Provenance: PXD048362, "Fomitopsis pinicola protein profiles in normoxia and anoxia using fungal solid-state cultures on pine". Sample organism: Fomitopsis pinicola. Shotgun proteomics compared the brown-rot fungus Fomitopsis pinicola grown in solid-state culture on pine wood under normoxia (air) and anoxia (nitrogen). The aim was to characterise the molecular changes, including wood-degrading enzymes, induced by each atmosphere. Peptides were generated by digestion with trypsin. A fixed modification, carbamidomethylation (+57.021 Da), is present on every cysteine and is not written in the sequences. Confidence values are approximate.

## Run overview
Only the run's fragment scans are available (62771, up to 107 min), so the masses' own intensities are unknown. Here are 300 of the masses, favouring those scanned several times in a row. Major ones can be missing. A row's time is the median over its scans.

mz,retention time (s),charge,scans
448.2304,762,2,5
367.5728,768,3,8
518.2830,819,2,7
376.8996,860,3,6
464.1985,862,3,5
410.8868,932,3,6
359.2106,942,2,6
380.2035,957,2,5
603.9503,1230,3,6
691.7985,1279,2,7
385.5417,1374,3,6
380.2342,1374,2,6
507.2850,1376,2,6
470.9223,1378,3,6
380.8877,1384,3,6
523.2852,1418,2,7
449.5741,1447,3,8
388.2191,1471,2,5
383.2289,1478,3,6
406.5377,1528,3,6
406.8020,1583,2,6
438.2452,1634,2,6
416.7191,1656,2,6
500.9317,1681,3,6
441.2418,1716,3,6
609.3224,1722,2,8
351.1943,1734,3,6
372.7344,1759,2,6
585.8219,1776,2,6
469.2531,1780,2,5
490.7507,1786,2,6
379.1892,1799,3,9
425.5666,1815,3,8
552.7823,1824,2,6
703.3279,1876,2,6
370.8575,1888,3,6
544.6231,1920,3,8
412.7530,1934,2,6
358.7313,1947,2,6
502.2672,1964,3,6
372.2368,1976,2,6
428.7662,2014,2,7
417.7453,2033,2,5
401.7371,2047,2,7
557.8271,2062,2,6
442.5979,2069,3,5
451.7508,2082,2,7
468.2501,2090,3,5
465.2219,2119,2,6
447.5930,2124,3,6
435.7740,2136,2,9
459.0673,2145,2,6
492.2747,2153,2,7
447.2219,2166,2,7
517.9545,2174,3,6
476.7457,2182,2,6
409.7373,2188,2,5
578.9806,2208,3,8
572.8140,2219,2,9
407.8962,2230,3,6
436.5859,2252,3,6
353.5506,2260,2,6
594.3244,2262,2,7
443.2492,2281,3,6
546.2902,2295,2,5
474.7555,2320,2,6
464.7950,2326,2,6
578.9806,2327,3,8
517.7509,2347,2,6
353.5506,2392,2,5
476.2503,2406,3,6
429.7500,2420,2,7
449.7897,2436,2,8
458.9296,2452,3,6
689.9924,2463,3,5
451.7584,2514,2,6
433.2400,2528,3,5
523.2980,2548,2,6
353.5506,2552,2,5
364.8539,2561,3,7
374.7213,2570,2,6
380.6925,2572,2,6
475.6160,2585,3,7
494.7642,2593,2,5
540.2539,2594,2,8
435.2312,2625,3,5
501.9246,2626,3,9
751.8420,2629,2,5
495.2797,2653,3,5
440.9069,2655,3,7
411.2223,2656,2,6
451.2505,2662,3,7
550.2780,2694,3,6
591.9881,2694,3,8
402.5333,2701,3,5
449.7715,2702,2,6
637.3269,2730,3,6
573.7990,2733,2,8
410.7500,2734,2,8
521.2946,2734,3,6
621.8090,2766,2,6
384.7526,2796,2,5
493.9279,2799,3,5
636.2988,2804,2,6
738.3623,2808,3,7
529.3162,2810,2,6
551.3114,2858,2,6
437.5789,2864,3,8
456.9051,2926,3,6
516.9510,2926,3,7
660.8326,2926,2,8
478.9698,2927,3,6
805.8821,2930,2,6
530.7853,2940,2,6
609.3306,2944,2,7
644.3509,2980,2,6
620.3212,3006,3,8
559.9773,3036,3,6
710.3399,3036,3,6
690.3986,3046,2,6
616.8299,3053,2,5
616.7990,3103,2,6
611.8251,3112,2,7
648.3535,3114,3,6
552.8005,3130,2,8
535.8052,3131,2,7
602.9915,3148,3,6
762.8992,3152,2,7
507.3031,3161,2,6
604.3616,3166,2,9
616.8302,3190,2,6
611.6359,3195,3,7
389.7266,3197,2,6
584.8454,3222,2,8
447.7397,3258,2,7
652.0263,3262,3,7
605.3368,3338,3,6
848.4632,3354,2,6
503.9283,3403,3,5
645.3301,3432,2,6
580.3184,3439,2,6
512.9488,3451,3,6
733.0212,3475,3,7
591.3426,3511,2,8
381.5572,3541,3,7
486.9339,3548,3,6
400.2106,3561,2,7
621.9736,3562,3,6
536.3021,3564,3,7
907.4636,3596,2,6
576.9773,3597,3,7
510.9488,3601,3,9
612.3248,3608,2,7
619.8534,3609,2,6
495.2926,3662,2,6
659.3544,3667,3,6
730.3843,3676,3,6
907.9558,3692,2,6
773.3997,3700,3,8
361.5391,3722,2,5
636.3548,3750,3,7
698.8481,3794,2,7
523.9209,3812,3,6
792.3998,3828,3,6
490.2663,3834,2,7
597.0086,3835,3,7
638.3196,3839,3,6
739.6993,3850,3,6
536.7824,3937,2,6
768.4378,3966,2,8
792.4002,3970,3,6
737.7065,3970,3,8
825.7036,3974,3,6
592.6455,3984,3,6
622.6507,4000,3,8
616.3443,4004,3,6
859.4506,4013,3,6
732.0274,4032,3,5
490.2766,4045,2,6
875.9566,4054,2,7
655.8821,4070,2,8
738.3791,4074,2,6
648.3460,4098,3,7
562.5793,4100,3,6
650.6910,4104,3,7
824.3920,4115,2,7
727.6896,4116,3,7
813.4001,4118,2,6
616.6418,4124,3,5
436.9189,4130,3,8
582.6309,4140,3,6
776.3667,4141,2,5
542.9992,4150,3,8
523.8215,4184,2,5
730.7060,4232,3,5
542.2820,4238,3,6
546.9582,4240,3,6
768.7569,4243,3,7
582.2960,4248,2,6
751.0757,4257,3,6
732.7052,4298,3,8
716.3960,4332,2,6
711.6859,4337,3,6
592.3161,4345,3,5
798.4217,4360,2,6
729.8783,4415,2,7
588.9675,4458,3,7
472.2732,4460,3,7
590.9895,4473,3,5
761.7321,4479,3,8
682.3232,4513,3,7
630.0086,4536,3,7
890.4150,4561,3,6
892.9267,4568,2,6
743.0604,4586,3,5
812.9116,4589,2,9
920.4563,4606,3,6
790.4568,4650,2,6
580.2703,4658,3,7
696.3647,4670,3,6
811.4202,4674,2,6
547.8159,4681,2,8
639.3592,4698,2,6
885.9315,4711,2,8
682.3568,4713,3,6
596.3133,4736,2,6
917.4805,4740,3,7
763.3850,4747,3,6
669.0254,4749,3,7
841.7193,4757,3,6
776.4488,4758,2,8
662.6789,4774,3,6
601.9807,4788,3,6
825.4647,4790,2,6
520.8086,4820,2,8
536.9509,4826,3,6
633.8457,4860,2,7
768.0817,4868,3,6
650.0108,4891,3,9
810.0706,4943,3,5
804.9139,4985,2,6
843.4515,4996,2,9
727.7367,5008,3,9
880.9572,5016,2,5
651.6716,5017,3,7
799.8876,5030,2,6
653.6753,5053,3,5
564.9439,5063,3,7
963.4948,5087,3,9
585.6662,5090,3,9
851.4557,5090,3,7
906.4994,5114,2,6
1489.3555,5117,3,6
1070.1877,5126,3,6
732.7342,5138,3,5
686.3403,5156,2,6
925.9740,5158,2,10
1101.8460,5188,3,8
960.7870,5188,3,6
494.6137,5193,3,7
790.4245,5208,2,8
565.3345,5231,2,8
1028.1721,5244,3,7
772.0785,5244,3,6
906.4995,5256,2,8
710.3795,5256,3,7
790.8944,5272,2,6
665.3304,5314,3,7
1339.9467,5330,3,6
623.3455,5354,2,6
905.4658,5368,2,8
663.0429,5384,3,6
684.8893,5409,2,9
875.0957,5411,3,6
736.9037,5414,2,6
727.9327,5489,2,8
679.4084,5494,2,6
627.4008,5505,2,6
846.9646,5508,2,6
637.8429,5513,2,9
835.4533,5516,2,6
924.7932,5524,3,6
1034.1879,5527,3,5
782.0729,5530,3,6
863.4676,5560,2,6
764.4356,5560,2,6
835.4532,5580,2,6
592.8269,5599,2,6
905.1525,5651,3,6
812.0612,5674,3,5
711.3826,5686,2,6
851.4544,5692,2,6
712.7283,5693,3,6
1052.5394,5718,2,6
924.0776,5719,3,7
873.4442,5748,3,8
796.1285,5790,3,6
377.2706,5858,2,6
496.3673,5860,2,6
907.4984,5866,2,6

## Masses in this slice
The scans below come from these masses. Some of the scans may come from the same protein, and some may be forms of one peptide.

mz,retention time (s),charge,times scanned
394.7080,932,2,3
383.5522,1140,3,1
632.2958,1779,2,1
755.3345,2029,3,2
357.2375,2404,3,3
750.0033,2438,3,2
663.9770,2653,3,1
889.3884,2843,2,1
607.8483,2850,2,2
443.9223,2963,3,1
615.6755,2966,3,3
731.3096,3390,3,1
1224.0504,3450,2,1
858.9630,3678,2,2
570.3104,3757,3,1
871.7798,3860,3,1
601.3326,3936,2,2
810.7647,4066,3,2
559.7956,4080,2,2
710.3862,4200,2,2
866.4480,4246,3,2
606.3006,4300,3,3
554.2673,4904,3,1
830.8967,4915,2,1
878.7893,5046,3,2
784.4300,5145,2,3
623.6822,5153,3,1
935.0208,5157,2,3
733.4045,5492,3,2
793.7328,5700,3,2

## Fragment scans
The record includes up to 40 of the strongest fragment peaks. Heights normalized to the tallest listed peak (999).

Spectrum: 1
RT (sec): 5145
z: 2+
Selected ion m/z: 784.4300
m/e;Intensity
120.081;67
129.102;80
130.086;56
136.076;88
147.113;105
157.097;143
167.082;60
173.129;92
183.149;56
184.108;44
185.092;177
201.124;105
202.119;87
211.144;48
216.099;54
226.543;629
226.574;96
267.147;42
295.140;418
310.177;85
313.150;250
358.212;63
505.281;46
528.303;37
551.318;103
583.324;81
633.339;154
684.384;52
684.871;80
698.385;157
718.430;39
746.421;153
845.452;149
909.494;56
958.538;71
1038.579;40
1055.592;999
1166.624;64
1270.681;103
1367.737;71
Ions assigned: 120.081 [immonium F] | 129.102 [y1-H2O] | 130.086 [y1-NH3] | 136.076 [immonium Y] | 147.113 [y1] | 157.097 [int SP-CO] | 167.082 [int SP-H2O] | 173.129 [a2] | 183.149 [int PL-CO] | 185.092 [int SP] | 201.124 [b2] | 211.144 [int PL] | 216.099 [int SQ] | 295.140 [int PSQ-H2O] | 310.177 [y2] | 313.150 [int PSQ] | 358.212 [int PLF] | 505.281 [int PLFF] | 528.303 [y8²⁺] | 551.318 [y4] | 633.339 [int PLFFQ] | 698.385 [y5] | 746.421 [int PLFFQL] | 845.452 [y6] | 958.538 [y7] | 1038.579 [y8-NH3] | 1055.592 [y8] | 1166.624 [y9-NH3] | 1270.681 [y10] | 1367.737 [y11]
Proposed sequence: LSPSQPLFFQLYK
Conf.: 0.99

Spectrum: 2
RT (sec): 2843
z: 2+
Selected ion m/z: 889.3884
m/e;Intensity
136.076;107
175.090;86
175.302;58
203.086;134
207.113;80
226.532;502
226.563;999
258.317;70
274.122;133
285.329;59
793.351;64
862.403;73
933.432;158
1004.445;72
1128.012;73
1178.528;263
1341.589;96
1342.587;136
Ions assigned: 136.076 [immonium Y] | 175.090 [a2] | 203.086 [b2] | 274.122 [b3] | 862.403 [y7] | 933.432 [y8] | 1004.445 [y9] | 1178.528 [y11] | 1341.589 [y12] | 1342.587 [y12+i]
Proposed sequence: AMAYYSSAADDEITNR
Conf.: 0.90

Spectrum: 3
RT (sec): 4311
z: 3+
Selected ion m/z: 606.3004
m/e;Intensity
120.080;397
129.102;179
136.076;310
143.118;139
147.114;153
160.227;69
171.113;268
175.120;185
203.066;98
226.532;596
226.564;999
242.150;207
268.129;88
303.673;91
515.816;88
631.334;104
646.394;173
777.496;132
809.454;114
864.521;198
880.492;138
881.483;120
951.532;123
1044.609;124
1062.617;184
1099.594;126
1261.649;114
Ions assigned: 120.080 [immonium F] | 136.076 [immonium Y] | 175.120 [y1] | 631.334 [y10²⁺] | 646.394 [y5] | 809.454 [y6] | 880.492 [y7] | 951.532 [y8]
Proposed sequence: DGPGSAAYFAAYELTKR
Conf.: 0.90

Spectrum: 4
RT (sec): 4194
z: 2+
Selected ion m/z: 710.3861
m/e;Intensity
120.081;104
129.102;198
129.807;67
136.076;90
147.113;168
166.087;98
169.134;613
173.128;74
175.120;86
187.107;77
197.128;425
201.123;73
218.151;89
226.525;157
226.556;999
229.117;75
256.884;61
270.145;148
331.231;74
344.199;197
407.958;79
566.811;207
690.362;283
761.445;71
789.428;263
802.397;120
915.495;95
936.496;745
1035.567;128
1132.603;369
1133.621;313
Ions assigned: 120.081 [immonium F] | 129.102 [y1-H2O] | 147.113 [y1] | 169.134 [int PV-CO] | 197.128 [int PV] | 201.123 [y2-NH3] | 218.151 [y2] | 270.145 [b3-H2O] | 331.231 [y3] | 344.199 [int PVF] | 566.811 [y11²⁺] | 690.362 [y7] | 789.428 [y8] | 936.496 [y9] | 1035.567 [y10] | 1132.603 [y11]
Proposed sequence: SSIPVFVCGAALAK
Conf.: 0.99

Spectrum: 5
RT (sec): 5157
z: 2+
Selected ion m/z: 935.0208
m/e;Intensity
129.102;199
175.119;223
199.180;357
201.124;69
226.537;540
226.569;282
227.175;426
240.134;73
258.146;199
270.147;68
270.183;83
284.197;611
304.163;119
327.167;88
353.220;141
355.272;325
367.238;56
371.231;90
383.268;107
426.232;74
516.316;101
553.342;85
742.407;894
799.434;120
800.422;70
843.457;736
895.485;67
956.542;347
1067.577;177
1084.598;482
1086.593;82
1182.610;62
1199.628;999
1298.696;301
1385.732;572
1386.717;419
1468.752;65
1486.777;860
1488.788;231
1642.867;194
Ions assigned: 175.119 [y1] | 199.180 [a2] | 201.124 [int VT] | 227.175 [b2] | 240.134 [int GVT-H2O] | 258.146 [int GVT] | 270.183 [int LGV] | 284.197 [b3] | 304.163 [y2] | 355.272 [a4] | 371.231 [int LGVT] | 383.268 [b4] | 516.316 [y4] | 553.342 [b6-H2O] | 742.407 [y6] | 843.457 [y7] | 895.485 [b9-H2O] | 956.542 [y8] | 1067.577 [y9-NH3] | 1084.598 [y9] | 1182.610 [y10-NH3] | 1199.628 [y10] | 1298.696 [y11] | 1385.732 [y12] | 1468.752 [y13-H2O] | 1486.777 [y13] | 1642.867 [y15]
Proposed sequence: LLGVTSVDQLTPELVER
Conf.: 0.99

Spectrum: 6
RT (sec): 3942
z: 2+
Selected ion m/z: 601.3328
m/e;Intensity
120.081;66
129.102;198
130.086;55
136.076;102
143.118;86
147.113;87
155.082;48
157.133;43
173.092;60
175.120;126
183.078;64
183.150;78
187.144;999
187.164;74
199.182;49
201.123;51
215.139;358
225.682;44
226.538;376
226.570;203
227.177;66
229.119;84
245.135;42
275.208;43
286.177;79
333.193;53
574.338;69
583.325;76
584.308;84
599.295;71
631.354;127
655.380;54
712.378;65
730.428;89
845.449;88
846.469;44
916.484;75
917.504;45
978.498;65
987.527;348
Ions assigned: 129.102 [y1-H2O] | 130.086 [y1-NH3] | 147.113 [y1] | 187.144 [a2] | 215.139 [b2] | 286.177 [b3] | 333.193 [y2] | 574.338 [y5] | 730.428 [y7] | 845.449 [y8] | 916.484 [y9] | 987.527 [y10]
Proposed sequence: TIAADGVGALWK
Conf.: 0.98

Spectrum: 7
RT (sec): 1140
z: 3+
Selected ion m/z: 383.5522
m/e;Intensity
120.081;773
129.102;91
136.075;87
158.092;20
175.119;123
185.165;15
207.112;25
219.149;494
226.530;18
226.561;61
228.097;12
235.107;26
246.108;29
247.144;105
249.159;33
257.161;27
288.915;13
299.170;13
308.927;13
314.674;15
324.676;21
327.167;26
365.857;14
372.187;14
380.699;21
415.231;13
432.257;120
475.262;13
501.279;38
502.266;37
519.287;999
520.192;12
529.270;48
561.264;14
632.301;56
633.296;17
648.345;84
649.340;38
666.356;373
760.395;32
Ions assigned: 120.081 [b3-H2O²⁺] | 136.075 [immonium Y] | 158.092 [y1-NH3] | 175.119 [y1] | 257.161 [b3] | 324.676 [b6²⁺] | 372.187 [b4] | 475.262 [y8²⁺] | 502.266 [y9-NH3²⁺] | 648.345 [b6]
Proposed sequence: KAGDYIVLNR
Conf.: 0.95

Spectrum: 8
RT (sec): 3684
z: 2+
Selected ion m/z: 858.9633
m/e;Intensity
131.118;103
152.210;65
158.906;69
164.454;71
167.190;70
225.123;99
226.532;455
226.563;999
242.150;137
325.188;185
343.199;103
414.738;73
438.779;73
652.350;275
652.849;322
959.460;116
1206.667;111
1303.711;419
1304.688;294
Ions assigned: 225.123 [b2-NH3] | 242.150 [b2] | 325.188 [b3-H2O] | 343.199 [b3] | 652.350 [y13²⁺] | 652.849 [y13²⁺+i] | 1303.711 [y13]
Proposed sequence: LQTAPPGSYTGALDVVK
Conf.: 0.60

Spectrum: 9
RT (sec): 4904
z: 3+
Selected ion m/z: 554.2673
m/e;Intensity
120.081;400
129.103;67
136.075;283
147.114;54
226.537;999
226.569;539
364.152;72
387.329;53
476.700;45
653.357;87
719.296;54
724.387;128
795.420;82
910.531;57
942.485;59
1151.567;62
Relative to scan 3, this peptide measures about 156.10 Da lighter. Shifted by that mass: that scan's y6 to 653.357 (y5 here), y7 to 724.387 (y6 here), y8 to 795.420 (y7 here).
Ions assigned: 120.081 [immonium F] | 129.103 [y1-H2O] | 136.075 [immonium Y] | 147.114 [y1] | 364.152 [int AYE] | 653.357 [y5] | 719.296 [b8] | 724.387 [y6] | 795.420 [y7] | 942.485 [y8]
Proposed sequence: DGPGSAAYFAAYELTK
Conf.: 0.90

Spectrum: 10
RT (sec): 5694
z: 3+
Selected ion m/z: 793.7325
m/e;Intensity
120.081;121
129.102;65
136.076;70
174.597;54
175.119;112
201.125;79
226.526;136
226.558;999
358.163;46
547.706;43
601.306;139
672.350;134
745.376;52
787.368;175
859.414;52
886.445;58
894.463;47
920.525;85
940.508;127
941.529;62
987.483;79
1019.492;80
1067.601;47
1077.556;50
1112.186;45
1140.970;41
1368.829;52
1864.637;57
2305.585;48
Ions assigned: 120.081 [immonium F] | 136.076 [immonium Y] | 175.119 [y1] | 201.125 [a2] | 358.163 [b3] | 601.306 [y6] | 672.350 [y7] | 787.368 [y8] | 886.445 [y9] | 987.483 [y10]
Proposed sequence: EVEELGYQAIFLTVDAPASGNR
Conf.: 0.90

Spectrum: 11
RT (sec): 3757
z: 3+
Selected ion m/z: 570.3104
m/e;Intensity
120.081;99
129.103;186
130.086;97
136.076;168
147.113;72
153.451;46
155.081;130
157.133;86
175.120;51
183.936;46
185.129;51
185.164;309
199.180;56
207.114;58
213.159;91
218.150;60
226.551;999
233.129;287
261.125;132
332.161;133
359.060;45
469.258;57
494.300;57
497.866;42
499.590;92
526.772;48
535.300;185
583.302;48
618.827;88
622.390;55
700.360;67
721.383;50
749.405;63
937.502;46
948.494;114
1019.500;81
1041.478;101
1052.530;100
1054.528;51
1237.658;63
Ions assigned: 129.103 [y1-H2O] | 130.086 [y1-NH3] | 136.076 [immonium Y] | 147.113 [y1] | 185.164 [a2] | 213.159 [b2] | 218.150 [y2] | 332.161 [int PYA] | 469.258 [y8²⁺] | 494.300 [y4] | 499.590 [y13³⁺] | 526.772 [y9²⁺] | 583.302 [y10²⁺] | 618.827 [y11²⁺] | 622.390 [y5] | 700.360 [y12²⁺] | 937.502 [y8] | 1052.530 [y9]
Proposed sequence: LVPYAIDEADKLYAK
Conf.: 0.99

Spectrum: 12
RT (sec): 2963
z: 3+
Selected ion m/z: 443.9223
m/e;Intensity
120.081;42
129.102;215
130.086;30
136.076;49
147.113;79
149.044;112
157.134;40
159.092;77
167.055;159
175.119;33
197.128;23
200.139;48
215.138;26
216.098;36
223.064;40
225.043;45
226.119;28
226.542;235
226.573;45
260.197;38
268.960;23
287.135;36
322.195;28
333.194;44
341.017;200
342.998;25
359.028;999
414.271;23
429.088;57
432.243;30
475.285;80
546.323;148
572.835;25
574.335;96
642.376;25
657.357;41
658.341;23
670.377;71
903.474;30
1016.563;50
Relative to scan 6, the neutral mass is about 128.09 Da heavier. The peaks in common include that scan's y1, y2 and y5. Moved by the same mass: scan 6's b3 to 414.271 (b4 here).
Ions assigned: 129.102 [y1-H2O] | 130.086 [y1-NH3] | 147.113 [y1] | 159.092 [immonium W] | 333.194 [y2] | 414.271 [b4] | 574.335 [y5] | 657.357 [b7]
Proposed sequence: KTIAADGVGALWK
Conf.: 0.90
Probable second peptide in the scan: LAKLDELATNLK [z=3] - 260.197 [y2] | 475.285 [y4] | 546.323 [y5] | 670.377 [b6] | 903.474 [y8] | 1016.563 [y9]

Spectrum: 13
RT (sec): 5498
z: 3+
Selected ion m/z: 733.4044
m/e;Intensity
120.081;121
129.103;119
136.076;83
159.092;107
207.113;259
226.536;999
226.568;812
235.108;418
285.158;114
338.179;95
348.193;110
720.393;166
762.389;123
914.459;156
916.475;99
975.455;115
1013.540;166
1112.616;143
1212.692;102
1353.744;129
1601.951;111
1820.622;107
Ions assigned: 120.081 [immonium F] | 129.103 [y1-H2O] | 207.113 [a2] | 235.108 [b2] | 285.158 [int AGGV] | 348.193 [b3] | 720.393 [y6] | 914.459 [y8] | 916.475 [b11] | 1013.540 [y9] | 1112.616 [y10] | 1353.744 [y13]
Proposed sequence: SFLAGGVGGVAAVVVGHPFDLTK
Conf.: 0.90

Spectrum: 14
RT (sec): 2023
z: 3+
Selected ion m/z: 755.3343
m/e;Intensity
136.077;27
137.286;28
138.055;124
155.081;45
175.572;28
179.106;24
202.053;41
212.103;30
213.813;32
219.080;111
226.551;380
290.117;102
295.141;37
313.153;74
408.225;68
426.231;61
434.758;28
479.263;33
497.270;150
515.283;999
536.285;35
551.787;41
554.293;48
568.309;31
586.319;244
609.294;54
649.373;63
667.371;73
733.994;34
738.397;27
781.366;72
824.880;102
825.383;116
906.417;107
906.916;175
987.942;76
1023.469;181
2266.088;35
Ions assigned: 136.077 [immonium Y] | 155.081 [b2-CH4SO] | 219.080 [b2] | 290.117 [b3] | 551.787 [y9²⁺] | 609.294 [y10²⁺] | 781.366 [y14²⁺] | 824.880 [y15²⁺] | 825.383 [y15²⁺+i] | 906.417 [y16²⁺] | 906.916 [y16²⁺+i] | 987.942 [y17²⁺] | 1023.469 [y18²⁺]
Proposed sequence: AM[+15.9949]AYYSSAADDEITNRENAR
Conf.: 0.90

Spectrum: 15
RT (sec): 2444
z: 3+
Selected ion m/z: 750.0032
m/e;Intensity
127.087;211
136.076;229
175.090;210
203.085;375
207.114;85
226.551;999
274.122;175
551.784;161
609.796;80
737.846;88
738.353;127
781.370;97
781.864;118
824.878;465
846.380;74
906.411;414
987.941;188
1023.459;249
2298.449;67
Relative to scan 14, the neutral mass is about 15.99 Da lighter. The peaks in common include scan 14's y9²⁺, y14²⁺, y15²⁺, y16²⁺, y17²⁺ and y18²⁺. Moved by the same mass: that scan's b2 to 203.085, b3 to 274.122.
Ions assigned: 136.076 [immonium Y] | 175.090 [a2] | 203.085 [b2] | 274.122 [b3] | 551.784 [y9²⁺] | 737.846 [y13²⁺] | 738.353 [y13²⁺+i] | 781.370 [y14²⁺] | 781.864 [y14²⁺+i] | 824.878 [y15²⁺] | 906.411 [y16²⁺] | 987.941 [y17²⁺] | 1023.459 [y18²⁺]
Proposed sequence: AMAYYSSAADDEITNRENAR
Conf.: 0.90

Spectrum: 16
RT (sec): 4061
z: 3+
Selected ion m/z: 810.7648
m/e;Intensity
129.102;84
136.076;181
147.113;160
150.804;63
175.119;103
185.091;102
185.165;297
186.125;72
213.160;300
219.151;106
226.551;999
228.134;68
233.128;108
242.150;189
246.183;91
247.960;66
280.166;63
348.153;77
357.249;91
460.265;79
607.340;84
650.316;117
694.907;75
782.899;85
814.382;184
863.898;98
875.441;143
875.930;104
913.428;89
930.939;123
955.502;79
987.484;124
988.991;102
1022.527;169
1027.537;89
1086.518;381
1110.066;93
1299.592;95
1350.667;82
Ions assigned: 129.102 [y1-H2O] | 136.076 [immonium Y] | 147.113 [y1] | 185.165 [a2] | 213.160 [b2] | 246.183 [y2] | 607.340 [y5] | 782.899 [y15²⁺] | 875.441 [y17²⁺] | 930.939 [y18-NH3²⁺] | 988.991 [y19²⁺] | 1027.537 [y9]
Proposed sequence: VLLQVQGQGHGGTQYTGVFDVVK
Conf.: 0.90

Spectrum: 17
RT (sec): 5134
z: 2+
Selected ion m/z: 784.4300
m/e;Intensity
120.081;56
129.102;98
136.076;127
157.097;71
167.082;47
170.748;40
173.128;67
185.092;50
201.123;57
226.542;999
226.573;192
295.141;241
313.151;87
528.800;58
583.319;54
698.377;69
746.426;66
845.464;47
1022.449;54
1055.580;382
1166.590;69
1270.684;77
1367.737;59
The same precursor as scan 1 and at about the same time. The peaks in common include scan 1's b2, y5, y6, y8, y10 and y11.
Ions assigned: 120.081 [immonium F] | 129.102 [y1-H2O] | 136.076 [immonium Y] | 173.128 [a2] | 201.123 [b2] | 295.141 [int PSQ-H2O] | 313.151 [int PSQ] | 698.377 [y5] | 746.426 [int PLFFQL] | 845.464 [y6] | 1055.580 [y8] | 1270.684 [y10] | 1367.737 [y11]
Proposed sequence: LSPSQPLFFQLYK
Conf.: 0.90

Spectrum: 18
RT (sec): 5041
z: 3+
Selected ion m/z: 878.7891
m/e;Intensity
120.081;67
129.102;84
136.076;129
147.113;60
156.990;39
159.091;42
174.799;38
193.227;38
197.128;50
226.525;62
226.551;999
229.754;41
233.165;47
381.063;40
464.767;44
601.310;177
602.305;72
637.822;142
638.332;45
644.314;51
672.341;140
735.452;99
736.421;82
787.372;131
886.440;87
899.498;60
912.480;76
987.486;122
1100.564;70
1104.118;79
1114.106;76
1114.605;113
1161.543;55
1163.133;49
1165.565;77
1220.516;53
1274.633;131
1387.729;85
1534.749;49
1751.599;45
Compared with scan 10, the neutral mass is about 255.17 Da heavier. Shared peaks include that scan's y6, y7, y8, y9 and y10.
Ions assigned: 120.081 [b2-NH3²⁺] | 136.076 [immonium Y] | 601.310 [y6] | 602.305 [b10²⁺] | 637.822 [b11²⁺] | 672.341 [y7] | 787.372 [y8] | 886.440 [y9] | 912.480 [b8] | 987.486 [y10] | 1100.564 [y11] | 1274.633 [b11] | 1387.729 [b12]
Proposed sequence: VREVEELGYQAIFLTVDAPASGNR
Conf.: 0.90

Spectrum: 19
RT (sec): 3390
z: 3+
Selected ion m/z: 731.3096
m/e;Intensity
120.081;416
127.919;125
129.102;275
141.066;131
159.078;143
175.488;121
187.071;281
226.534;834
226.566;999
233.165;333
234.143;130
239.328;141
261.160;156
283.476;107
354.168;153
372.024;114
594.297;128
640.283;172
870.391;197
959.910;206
Ions assigned: 120.081 [immonium F] | 129.102 [y1-H2O] | 159.078 [a2] | 187.071 [b2] | 234.143 [y2] | 870.391 [y7] | 959.910 [y15²⁺]
Proposed sequence: ADSPENNFFHYCQSNFSK
Conf.: 0.60

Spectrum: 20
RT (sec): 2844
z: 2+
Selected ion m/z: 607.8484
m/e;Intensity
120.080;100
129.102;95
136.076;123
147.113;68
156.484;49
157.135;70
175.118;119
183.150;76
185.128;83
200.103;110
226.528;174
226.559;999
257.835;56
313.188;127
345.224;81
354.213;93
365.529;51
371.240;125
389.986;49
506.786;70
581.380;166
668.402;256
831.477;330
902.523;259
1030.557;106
Ions assigned: 136.076 [immonium Y] | 157.135 [a2] | 175.118 [y1] | 185.128 [b2] | 200.103 [int AQ] | 313.188 [b3] | 354.213 [y3-NH3] | 371.240 [y3] | 506.786 [y9-H2O²⁺] | 581.380 [y5] | 668.402 [y6] | 831.477 [y7] | 902.523 [y8] | 1030.557 [y9]
Proposed sequence: LAQAYSPIPVR
Conf.: 0.99

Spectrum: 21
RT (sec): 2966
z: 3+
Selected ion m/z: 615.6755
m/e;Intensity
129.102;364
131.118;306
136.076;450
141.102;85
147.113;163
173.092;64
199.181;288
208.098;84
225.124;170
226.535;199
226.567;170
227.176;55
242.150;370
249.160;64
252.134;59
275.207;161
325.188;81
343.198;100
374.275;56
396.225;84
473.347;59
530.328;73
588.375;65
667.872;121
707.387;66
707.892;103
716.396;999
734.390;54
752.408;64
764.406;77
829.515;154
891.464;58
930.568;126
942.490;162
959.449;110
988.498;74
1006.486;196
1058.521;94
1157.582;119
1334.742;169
Ions assigned: 129.102 [y1-H2O] | 136.076 [immonium Y] | 147.113 [y1] | 173.092 [int TA] | 225.124 [b2-NH3] | 242.150 [b2] | 252.134 [int PPG] | 275.207 [y2] | 325.188 [b3-H2O] | 343.198 [b3] | 374.275 [y3] | 396.225 [b4-H2O] | 473.347 [y4] | 588.375 [y5] | 667.872 [y13²⁺] | 707.387 [y14-H2O²⁺] | 707.892 [y14-NH3²⁺] | 716.396 [y14²⁺] | 734.390 [b8-H2O] | 752.408 [b8] | 829.515 [y8] | 930.568 [y9] | 1334.742 [y13]
Proposed sequence: LQTAPPGSYTGALDVVKK
Conf.: 0.99

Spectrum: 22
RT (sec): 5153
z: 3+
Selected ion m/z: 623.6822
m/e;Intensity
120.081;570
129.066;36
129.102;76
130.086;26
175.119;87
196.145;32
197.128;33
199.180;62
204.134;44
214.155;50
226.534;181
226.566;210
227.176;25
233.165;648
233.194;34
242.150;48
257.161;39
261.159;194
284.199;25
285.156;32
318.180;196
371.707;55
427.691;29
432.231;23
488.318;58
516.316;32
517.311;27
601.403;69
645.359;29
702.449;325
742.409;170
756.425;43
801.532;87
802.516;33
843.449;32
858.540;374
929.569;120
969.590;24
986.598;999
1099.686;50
The same neutral mass as scan 5, in a different charge state and at about the same time. Recurring here: scan 5's b2, b3, y1, y4, y6 and y7.
Ions assigned: 175.119 [y1] | 199.180 [a2] | 227.176 [b2] | 284.199 [b3] | 371.707 [y6²⁺] | 516.316 [y4] | 645.359 [y5] | 742.409 [y6] | 843.449 [y7]
Proposed sequence: LLGVTSVDQLTPELVER
Conf.: 0.90
Probable second peptide in the scan: FLGAGVTLSLLR [z=2] - 261.159 [b2] | 318.180 [b3] | 488.318 [y4] | 601.403 [y5] | 702.449 [y6] | 858.540 [y8] | 986.598 [y10] | 1099.686 [y11]

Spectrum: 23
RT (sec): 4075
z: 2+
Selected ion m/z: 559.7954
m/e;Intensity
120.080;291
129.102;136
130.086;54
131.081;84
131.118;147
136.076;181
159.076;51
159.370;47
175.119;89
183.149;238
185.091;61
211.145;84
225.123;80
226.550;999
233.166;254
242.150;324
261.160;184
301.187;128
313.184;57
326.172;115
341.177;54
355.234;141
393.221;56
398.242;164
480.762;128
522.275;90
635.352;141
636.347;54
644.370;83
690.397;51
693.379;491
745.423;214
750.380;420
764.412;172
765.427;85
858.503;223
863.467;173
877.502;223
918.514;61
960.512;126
Ions assigned: 120.080 [immonium F] | 131.081 [a2] | 159.076 [b2] | 175.119 [y1] | 326.172 [int PLD] | 393.221 [y3] | 480.762 [y8²⁺] | 522.275 [y4] | 635.352 [y5] | 750.380 [y6] | 863.467 [y7] | 960.512 [y8]
Proposed sequence: ASPLDIEAFR
Conf.: 0.99

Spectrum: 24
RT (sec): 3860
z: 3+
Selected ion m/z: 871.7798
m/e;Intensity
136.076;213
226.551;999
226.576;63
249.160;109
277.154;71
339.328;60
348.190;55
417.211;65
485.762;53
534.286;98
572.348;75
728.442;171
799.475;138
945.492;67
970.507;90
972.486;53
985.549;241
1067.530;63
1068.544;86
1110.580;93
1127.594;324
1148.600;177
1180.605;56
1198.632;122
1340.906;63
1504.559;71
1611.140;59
Ions assigned: 136.076 [immonium Y] | 348.190 [int LYA] | 572.348 [y5] | 728.442 [y7] | 799.475 [y8] | 945.492 [b9] | 1148.600 [y11]
Proposed sequence: AVGM[+15.9949]GRPFLYAQSAYGEAGVVQAVR
Conf.: 0.90

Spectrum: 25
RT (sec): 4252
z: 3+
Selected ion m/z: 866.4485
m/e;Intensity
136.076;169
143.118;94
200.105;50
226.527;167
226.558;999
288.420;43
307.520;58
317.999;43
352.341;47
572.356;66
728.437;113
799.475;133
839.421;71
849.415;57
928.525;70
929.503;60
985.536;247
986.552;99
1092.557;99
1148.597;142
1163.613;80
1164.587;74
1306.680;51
Against scan 24, the neutral mass is about 15.99 Da lighter. Shared peaks include that scan's y5, y7, y8 and y11. Shifted by that mass: that scan's b9 to 929.503.
Ions assigned: 136.076 [immonium Y] | 143.118 [a2] | 200.105 [int AQ] | 572.356 [y5] | 728.437 [y7] | 799.475 [y8] | 928.525 [y9] | 929.503 [b9] | 985.536 [y10] | 1092.557 [b10] | 1148.597 [y11] | 1163.613 [b11] | 1306.680 [y13]
Proposed sequence: AVGMGRPFLYAQSAYGEAGVVQAVR
Conf.: 0.90

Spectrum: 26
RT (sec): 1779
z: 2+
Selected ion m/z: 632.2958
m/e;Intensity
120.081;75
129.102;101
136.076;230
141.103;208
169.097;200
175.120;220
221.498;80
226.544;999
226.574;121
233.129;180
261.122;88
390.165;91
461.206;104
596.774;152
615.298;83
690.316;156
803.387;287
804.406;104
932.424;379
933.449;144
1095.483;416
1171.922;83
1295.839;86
Ions assigned: 136.076 [immonium Y] | 141.103 [a2] | 169.097 [b2] | 175.120 [y1] | 233.129 [int PY-CO] | 261.122 [int PY] | 390.165 [int PYE] | 461.206 [b4] | 596.774 [y9²⁺] | 690.316 [y5] | 803.387 [y6] | 932.424 [y7] | 1095.483 [y8]
Proposed sequence: APYELEEQER
Conf.: 0.99

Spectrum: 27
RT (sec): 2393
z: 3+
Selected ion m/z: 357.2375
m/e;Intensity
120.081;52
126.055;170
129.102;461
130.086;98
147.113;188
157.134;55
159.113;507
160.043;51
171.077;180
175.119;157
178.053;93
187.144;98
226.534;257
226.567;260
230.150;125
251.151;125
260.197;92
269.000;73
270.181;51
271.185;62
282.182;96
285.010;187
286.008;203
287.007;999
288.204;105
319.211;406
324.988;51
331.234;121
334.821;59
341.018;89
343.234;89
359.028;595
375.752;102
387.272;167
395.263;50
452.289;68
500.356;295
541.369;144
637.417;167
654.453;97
Ions assigned: 129.102 [y1-H2O] | 130.086 [y1-NH3] | 147.113 [y1] | 159.113 [a2] | 260.197 [y2] | 271.185 [y5²⁺] | 282.182 [int PIA] | 331.234 [y3] | 343.234 [int TKL] | 395.263 [int LPIA] | 541.369 [y5] | 654.453 [y6]
Proposed sequence: SVTKLPIALK
Conf.: 0.99

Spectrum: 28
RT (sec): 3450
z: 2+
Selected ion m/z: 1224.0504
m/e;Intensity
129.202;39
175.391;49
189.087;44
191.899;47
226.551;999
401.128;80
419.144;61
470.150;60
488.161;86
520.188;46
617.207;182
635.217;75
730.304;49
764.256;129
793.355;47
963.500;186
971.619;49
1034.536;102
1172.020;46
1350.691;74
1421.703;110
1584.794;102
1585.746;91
Ions assigned: 189.087 [int TS] | 401.128 [b4-H2O] | 419.144 [b4] | 488.161 [b5-H2O] | 617.207 [b6-H2O] | 635.217 [b6] | 764.256 [b7] | 963.500 [y9] | 1034.536 [y10] | 1350.691 [y13] | 1421.703 [y14] | 1584.794 [y15]
Proposed sequence: [+42.0106]-SDSSSEEVYATTNAPTSTTESIK
Conf.: 0.90

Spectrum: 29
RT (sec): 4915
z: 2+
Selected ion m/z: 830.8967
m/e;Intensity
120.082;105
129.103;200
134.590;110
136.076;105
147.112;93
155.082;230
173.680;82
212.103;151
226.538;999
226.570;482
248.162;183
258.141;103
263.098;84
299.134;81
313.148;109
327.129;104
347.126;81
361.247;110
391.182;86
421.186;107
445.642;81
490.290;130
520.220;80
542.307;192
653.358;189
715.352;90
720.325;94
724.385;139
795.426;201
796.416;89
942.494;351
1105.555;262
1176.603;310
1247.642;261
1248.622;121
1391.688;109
The same neutral mass as scan 9, at another charge and at about the same time. Shared peaks include scan 9's y1, y5, y6, y7 and y8.
Ions assigned: 120.082 [immonium F] | 129.103 [y1-H2O] | 136.076 [immonium Y] | 147.112 [y1] | 155.082 [int GP] | 212.103 [int GPG] | 248.162 [y2] | 299.134 [a4] | 327.129 [b4] | 361.247 [y3] | 490.290 [y4] | 653.358 [y5] | 724.385 [y6] | 795.426 [y7] | 942.494 [y8] | 1105.555 [y9] | 1176.603 [y10] | 1247.642 [y11] | 1391.688 [y13]
Proposed sequence: DGPGSAAYFAAYELTK
Conf.: 0.99

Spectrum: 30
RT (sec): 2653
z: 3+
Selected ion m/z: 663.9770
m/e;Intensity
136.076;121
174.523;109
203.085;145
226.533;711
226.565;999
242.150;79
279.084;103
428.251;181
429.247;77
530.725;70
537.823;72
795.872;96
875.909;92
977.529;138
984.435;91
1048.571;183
Ions assigned: 136.076 [immonium Y] | 242.150 [b2] | 984.435 [y8]
Proposed sequence: IQSAPTGTYSGFMDCARK
Conf.: 0.60

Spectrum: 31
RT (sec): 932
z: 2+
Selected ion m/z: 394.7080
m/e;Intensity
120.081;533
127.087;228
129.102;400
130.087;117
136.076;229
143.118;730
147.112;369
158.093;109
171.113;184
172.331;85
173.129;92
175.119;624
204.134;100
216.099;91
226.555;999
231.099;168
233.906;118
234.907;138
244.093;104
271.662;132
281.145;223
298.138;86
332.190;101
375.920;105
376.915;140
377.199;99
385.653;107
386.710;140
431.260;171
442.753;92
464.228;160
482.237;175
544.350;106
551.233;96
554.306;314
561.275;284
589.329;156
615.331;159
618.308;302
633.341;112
Ions assigned: 143.118 [a2] | 158.093 [y1-NH3] | 171.113 [b2] | 175.119 [y1] | 281.145 [y5²⁺] | 464.228 [y4] | 554.306 [y6-CH4SO] | 561.275 [y5] | 618.308 [y6]
Proposed sequence: GLGPAM[+15.9949]AR
Conf.: 0.65

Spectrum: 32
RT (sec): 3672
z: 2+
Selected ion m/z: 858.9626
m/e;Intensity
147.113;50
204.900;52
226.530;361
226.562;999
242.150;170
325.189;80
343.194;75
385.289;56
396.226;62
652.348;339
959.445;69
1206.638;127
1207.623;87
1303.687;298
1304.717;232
Against scan 21, this peptide measures about 128.09 Da lighter. Recurring here: that scan's b2, b3 and y1. Moved by the same mass, divided by the ion's charge: scan 21's y13 to 1206.638 (y12 here), y14²⁺ to 652.348 (y13²⁺ here).
Ions assigned: 147.113 [y1] | 242.150 [b2] | 325.189 [b3-H2O] | 343.194 [b3] | 396.226 [b4-H2O] | 652.348 [y13²⁺] | 1206.638 [y12] | 1303.687 [y13]
Proposed sequence: LQTAPPGSYTGALDVVK
Conf.: 0.90

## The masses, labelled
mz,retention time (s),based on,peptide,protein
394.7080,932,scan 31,GLGPAM[+15.9949]AR (uncertain),"Mitochondrial carrier (S8EFP6), if the peptide is right"
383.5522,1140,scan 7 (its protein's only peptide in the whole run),KAGDYIVLNR,glutamine--tRNA ligase (A0A165SV77) (rests on one peptide)
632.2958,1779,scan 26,APYELEEQER,L-lactate dehydrogenase (cytochrome) (S8EGK0)
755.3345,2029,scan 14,AM[+15.9949]AYYSSAADDEITNRENAR,L-lactate dehydrogenase (cytochrome) (S8EGK0)
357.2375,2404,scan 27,SVTKLPIALK,L-lactate dehydrogenase (cytochrome) (S8EGK0)
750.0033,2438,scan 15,AMAYYSSAADDEITNRENAR,L-lactate dehydrogenase (cytochrome) (S8EGK0)
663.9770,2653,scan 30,IQSAPTGTYSGFMDCARK (uncertain),"Mitochondrial carrier (S8EFP6), if the peptide is right"
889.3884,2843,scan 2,AMAYYSSAADDEITNR,L-lactate dehydrogenase (cytochrome) (S8EGK0)
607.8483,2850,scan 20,LAQAYSPIPVR,N1221-domain-containing protein (S8G012)
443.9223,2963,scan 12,KTIAADGVGALWK,Mitochondrial carrier (S8EFP6)
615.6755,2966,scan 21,LQTAPPGSYTGALDVVKK,Mitochondrial carrier (S8EFP6)
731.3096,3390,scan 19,ADSPENNFFHYCQSNFSK (uncertain),"N1221-domain-containing protein (S8G012), if the peptide is right"
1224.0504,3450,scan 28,[+42.0106]-SDSSSEEVYATTNAPTSTTESIK,Mitochondrial carrier (S8EFP6)
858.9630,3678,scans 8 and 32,LQTAPPGSYTGALDVVK,Mitochondrial carrier (S8EFP6)
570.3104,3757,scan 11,LVPYAIDEADKLYAK,N1221-domain-containing protein (S8G012)
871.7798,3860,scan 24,AVGM[+15.9949]GRPFLYAQSAYGEAGVVQAVR,L-lactate dehydrogenase (cytochrome) (S8EGK0)
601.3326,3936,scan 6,TIAADGVGALWK,Mitochondrial carrier (S8EFP6)
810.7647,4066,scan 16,VLLQVQGQGHGGTQYTGVFDVVK,Mitochondrial carrier (S8EFP6)
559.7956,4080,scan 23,ASPLDIEAFR,N1221-domain-containing protein (S8G012)
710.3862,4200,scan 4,SSIPVFVCGAALAK,L-lactate dehydrogenase (cytochrome) (S8EGK0)
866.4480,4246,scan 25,AVGMGRPFLYAQSAYGEAGVVQAVR,L-lactate dehydrogenase (cytochrome) (S8EGK0)
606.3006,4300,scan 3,DGPGSAAYFAAYELTKR,Mitochondrial carrier (S8EFP6)
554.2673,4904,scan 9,DGPGSAAYFAAYELTK,Mitochondrial carrier (S8EFP6)
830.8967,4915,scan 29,DGPGSAAYFAAYELTK,Mitochondrial carrier (S8EFP6)
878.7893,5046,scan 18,VREVEELGYQAIFLTVDAPASGNR,L-lactate dehydrogenase (cytochrome) (S8EGK0)
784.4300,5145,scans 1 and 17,LSPSQPLFFQLYK,L-lactate dehydrogenase (cytochrome) (S8EGK0)
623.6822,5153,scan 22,LLGVTSVDQLTPELVER,L-lactate dehydrogenase (cytochrome) (S8EGK0)
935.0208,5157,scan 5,LLGVTSVDQLTPELVER,L-lactate dehydrogenase (cytochrome) (S8EGK0)
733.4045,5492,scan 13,SFLAGGVGGVAAVVVGHPFDLTK,Mitochondrial carrier (S8EFP6)
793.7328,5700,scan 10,EVEELGYQAIFLTVDAPASGNR,L-lactate dehydrogenase (cytochrome) (S8EGK0)

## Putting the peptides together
- Scans 1, 2, 4, 5, 10, 14, 15, 17, 18, 22, 24, 25, 26 and 27: 10 peptides of L-lactate dehydrogenase (cytochrome) (FOMPIDRAFT_70027, S8EGK0, Fomitopsis schrenkii). These scans cover residues 19-38, 67-80, 119-131, 141-164, 170-179, 226-235, 312-336 and 348-364 of its 374 residues.
- Scans 3, 6, 9, 12, 13, 16, 21, 28, 29 and 32: 9 peptides of Mitochondrial carrier (FOMPIDRAFT_1022073, S8EFP6, Fomitopsis schrenkii). These scans cover residues 2-47, 50-67, 146-168, 190-206 and 265-277 of its 308 residues. Scans 8, 30 and 31 may belong here too.
- Scans 11, 20 and 23: 3 peptides of N1221-domain-containing protein (FOMPIDRAFT_1022279, S8G012, Fomitopsis schrenkii). These scans cover residues 292-301, 333-343 and 426-440 of its 1073 residues. Scan 19 may belong here too.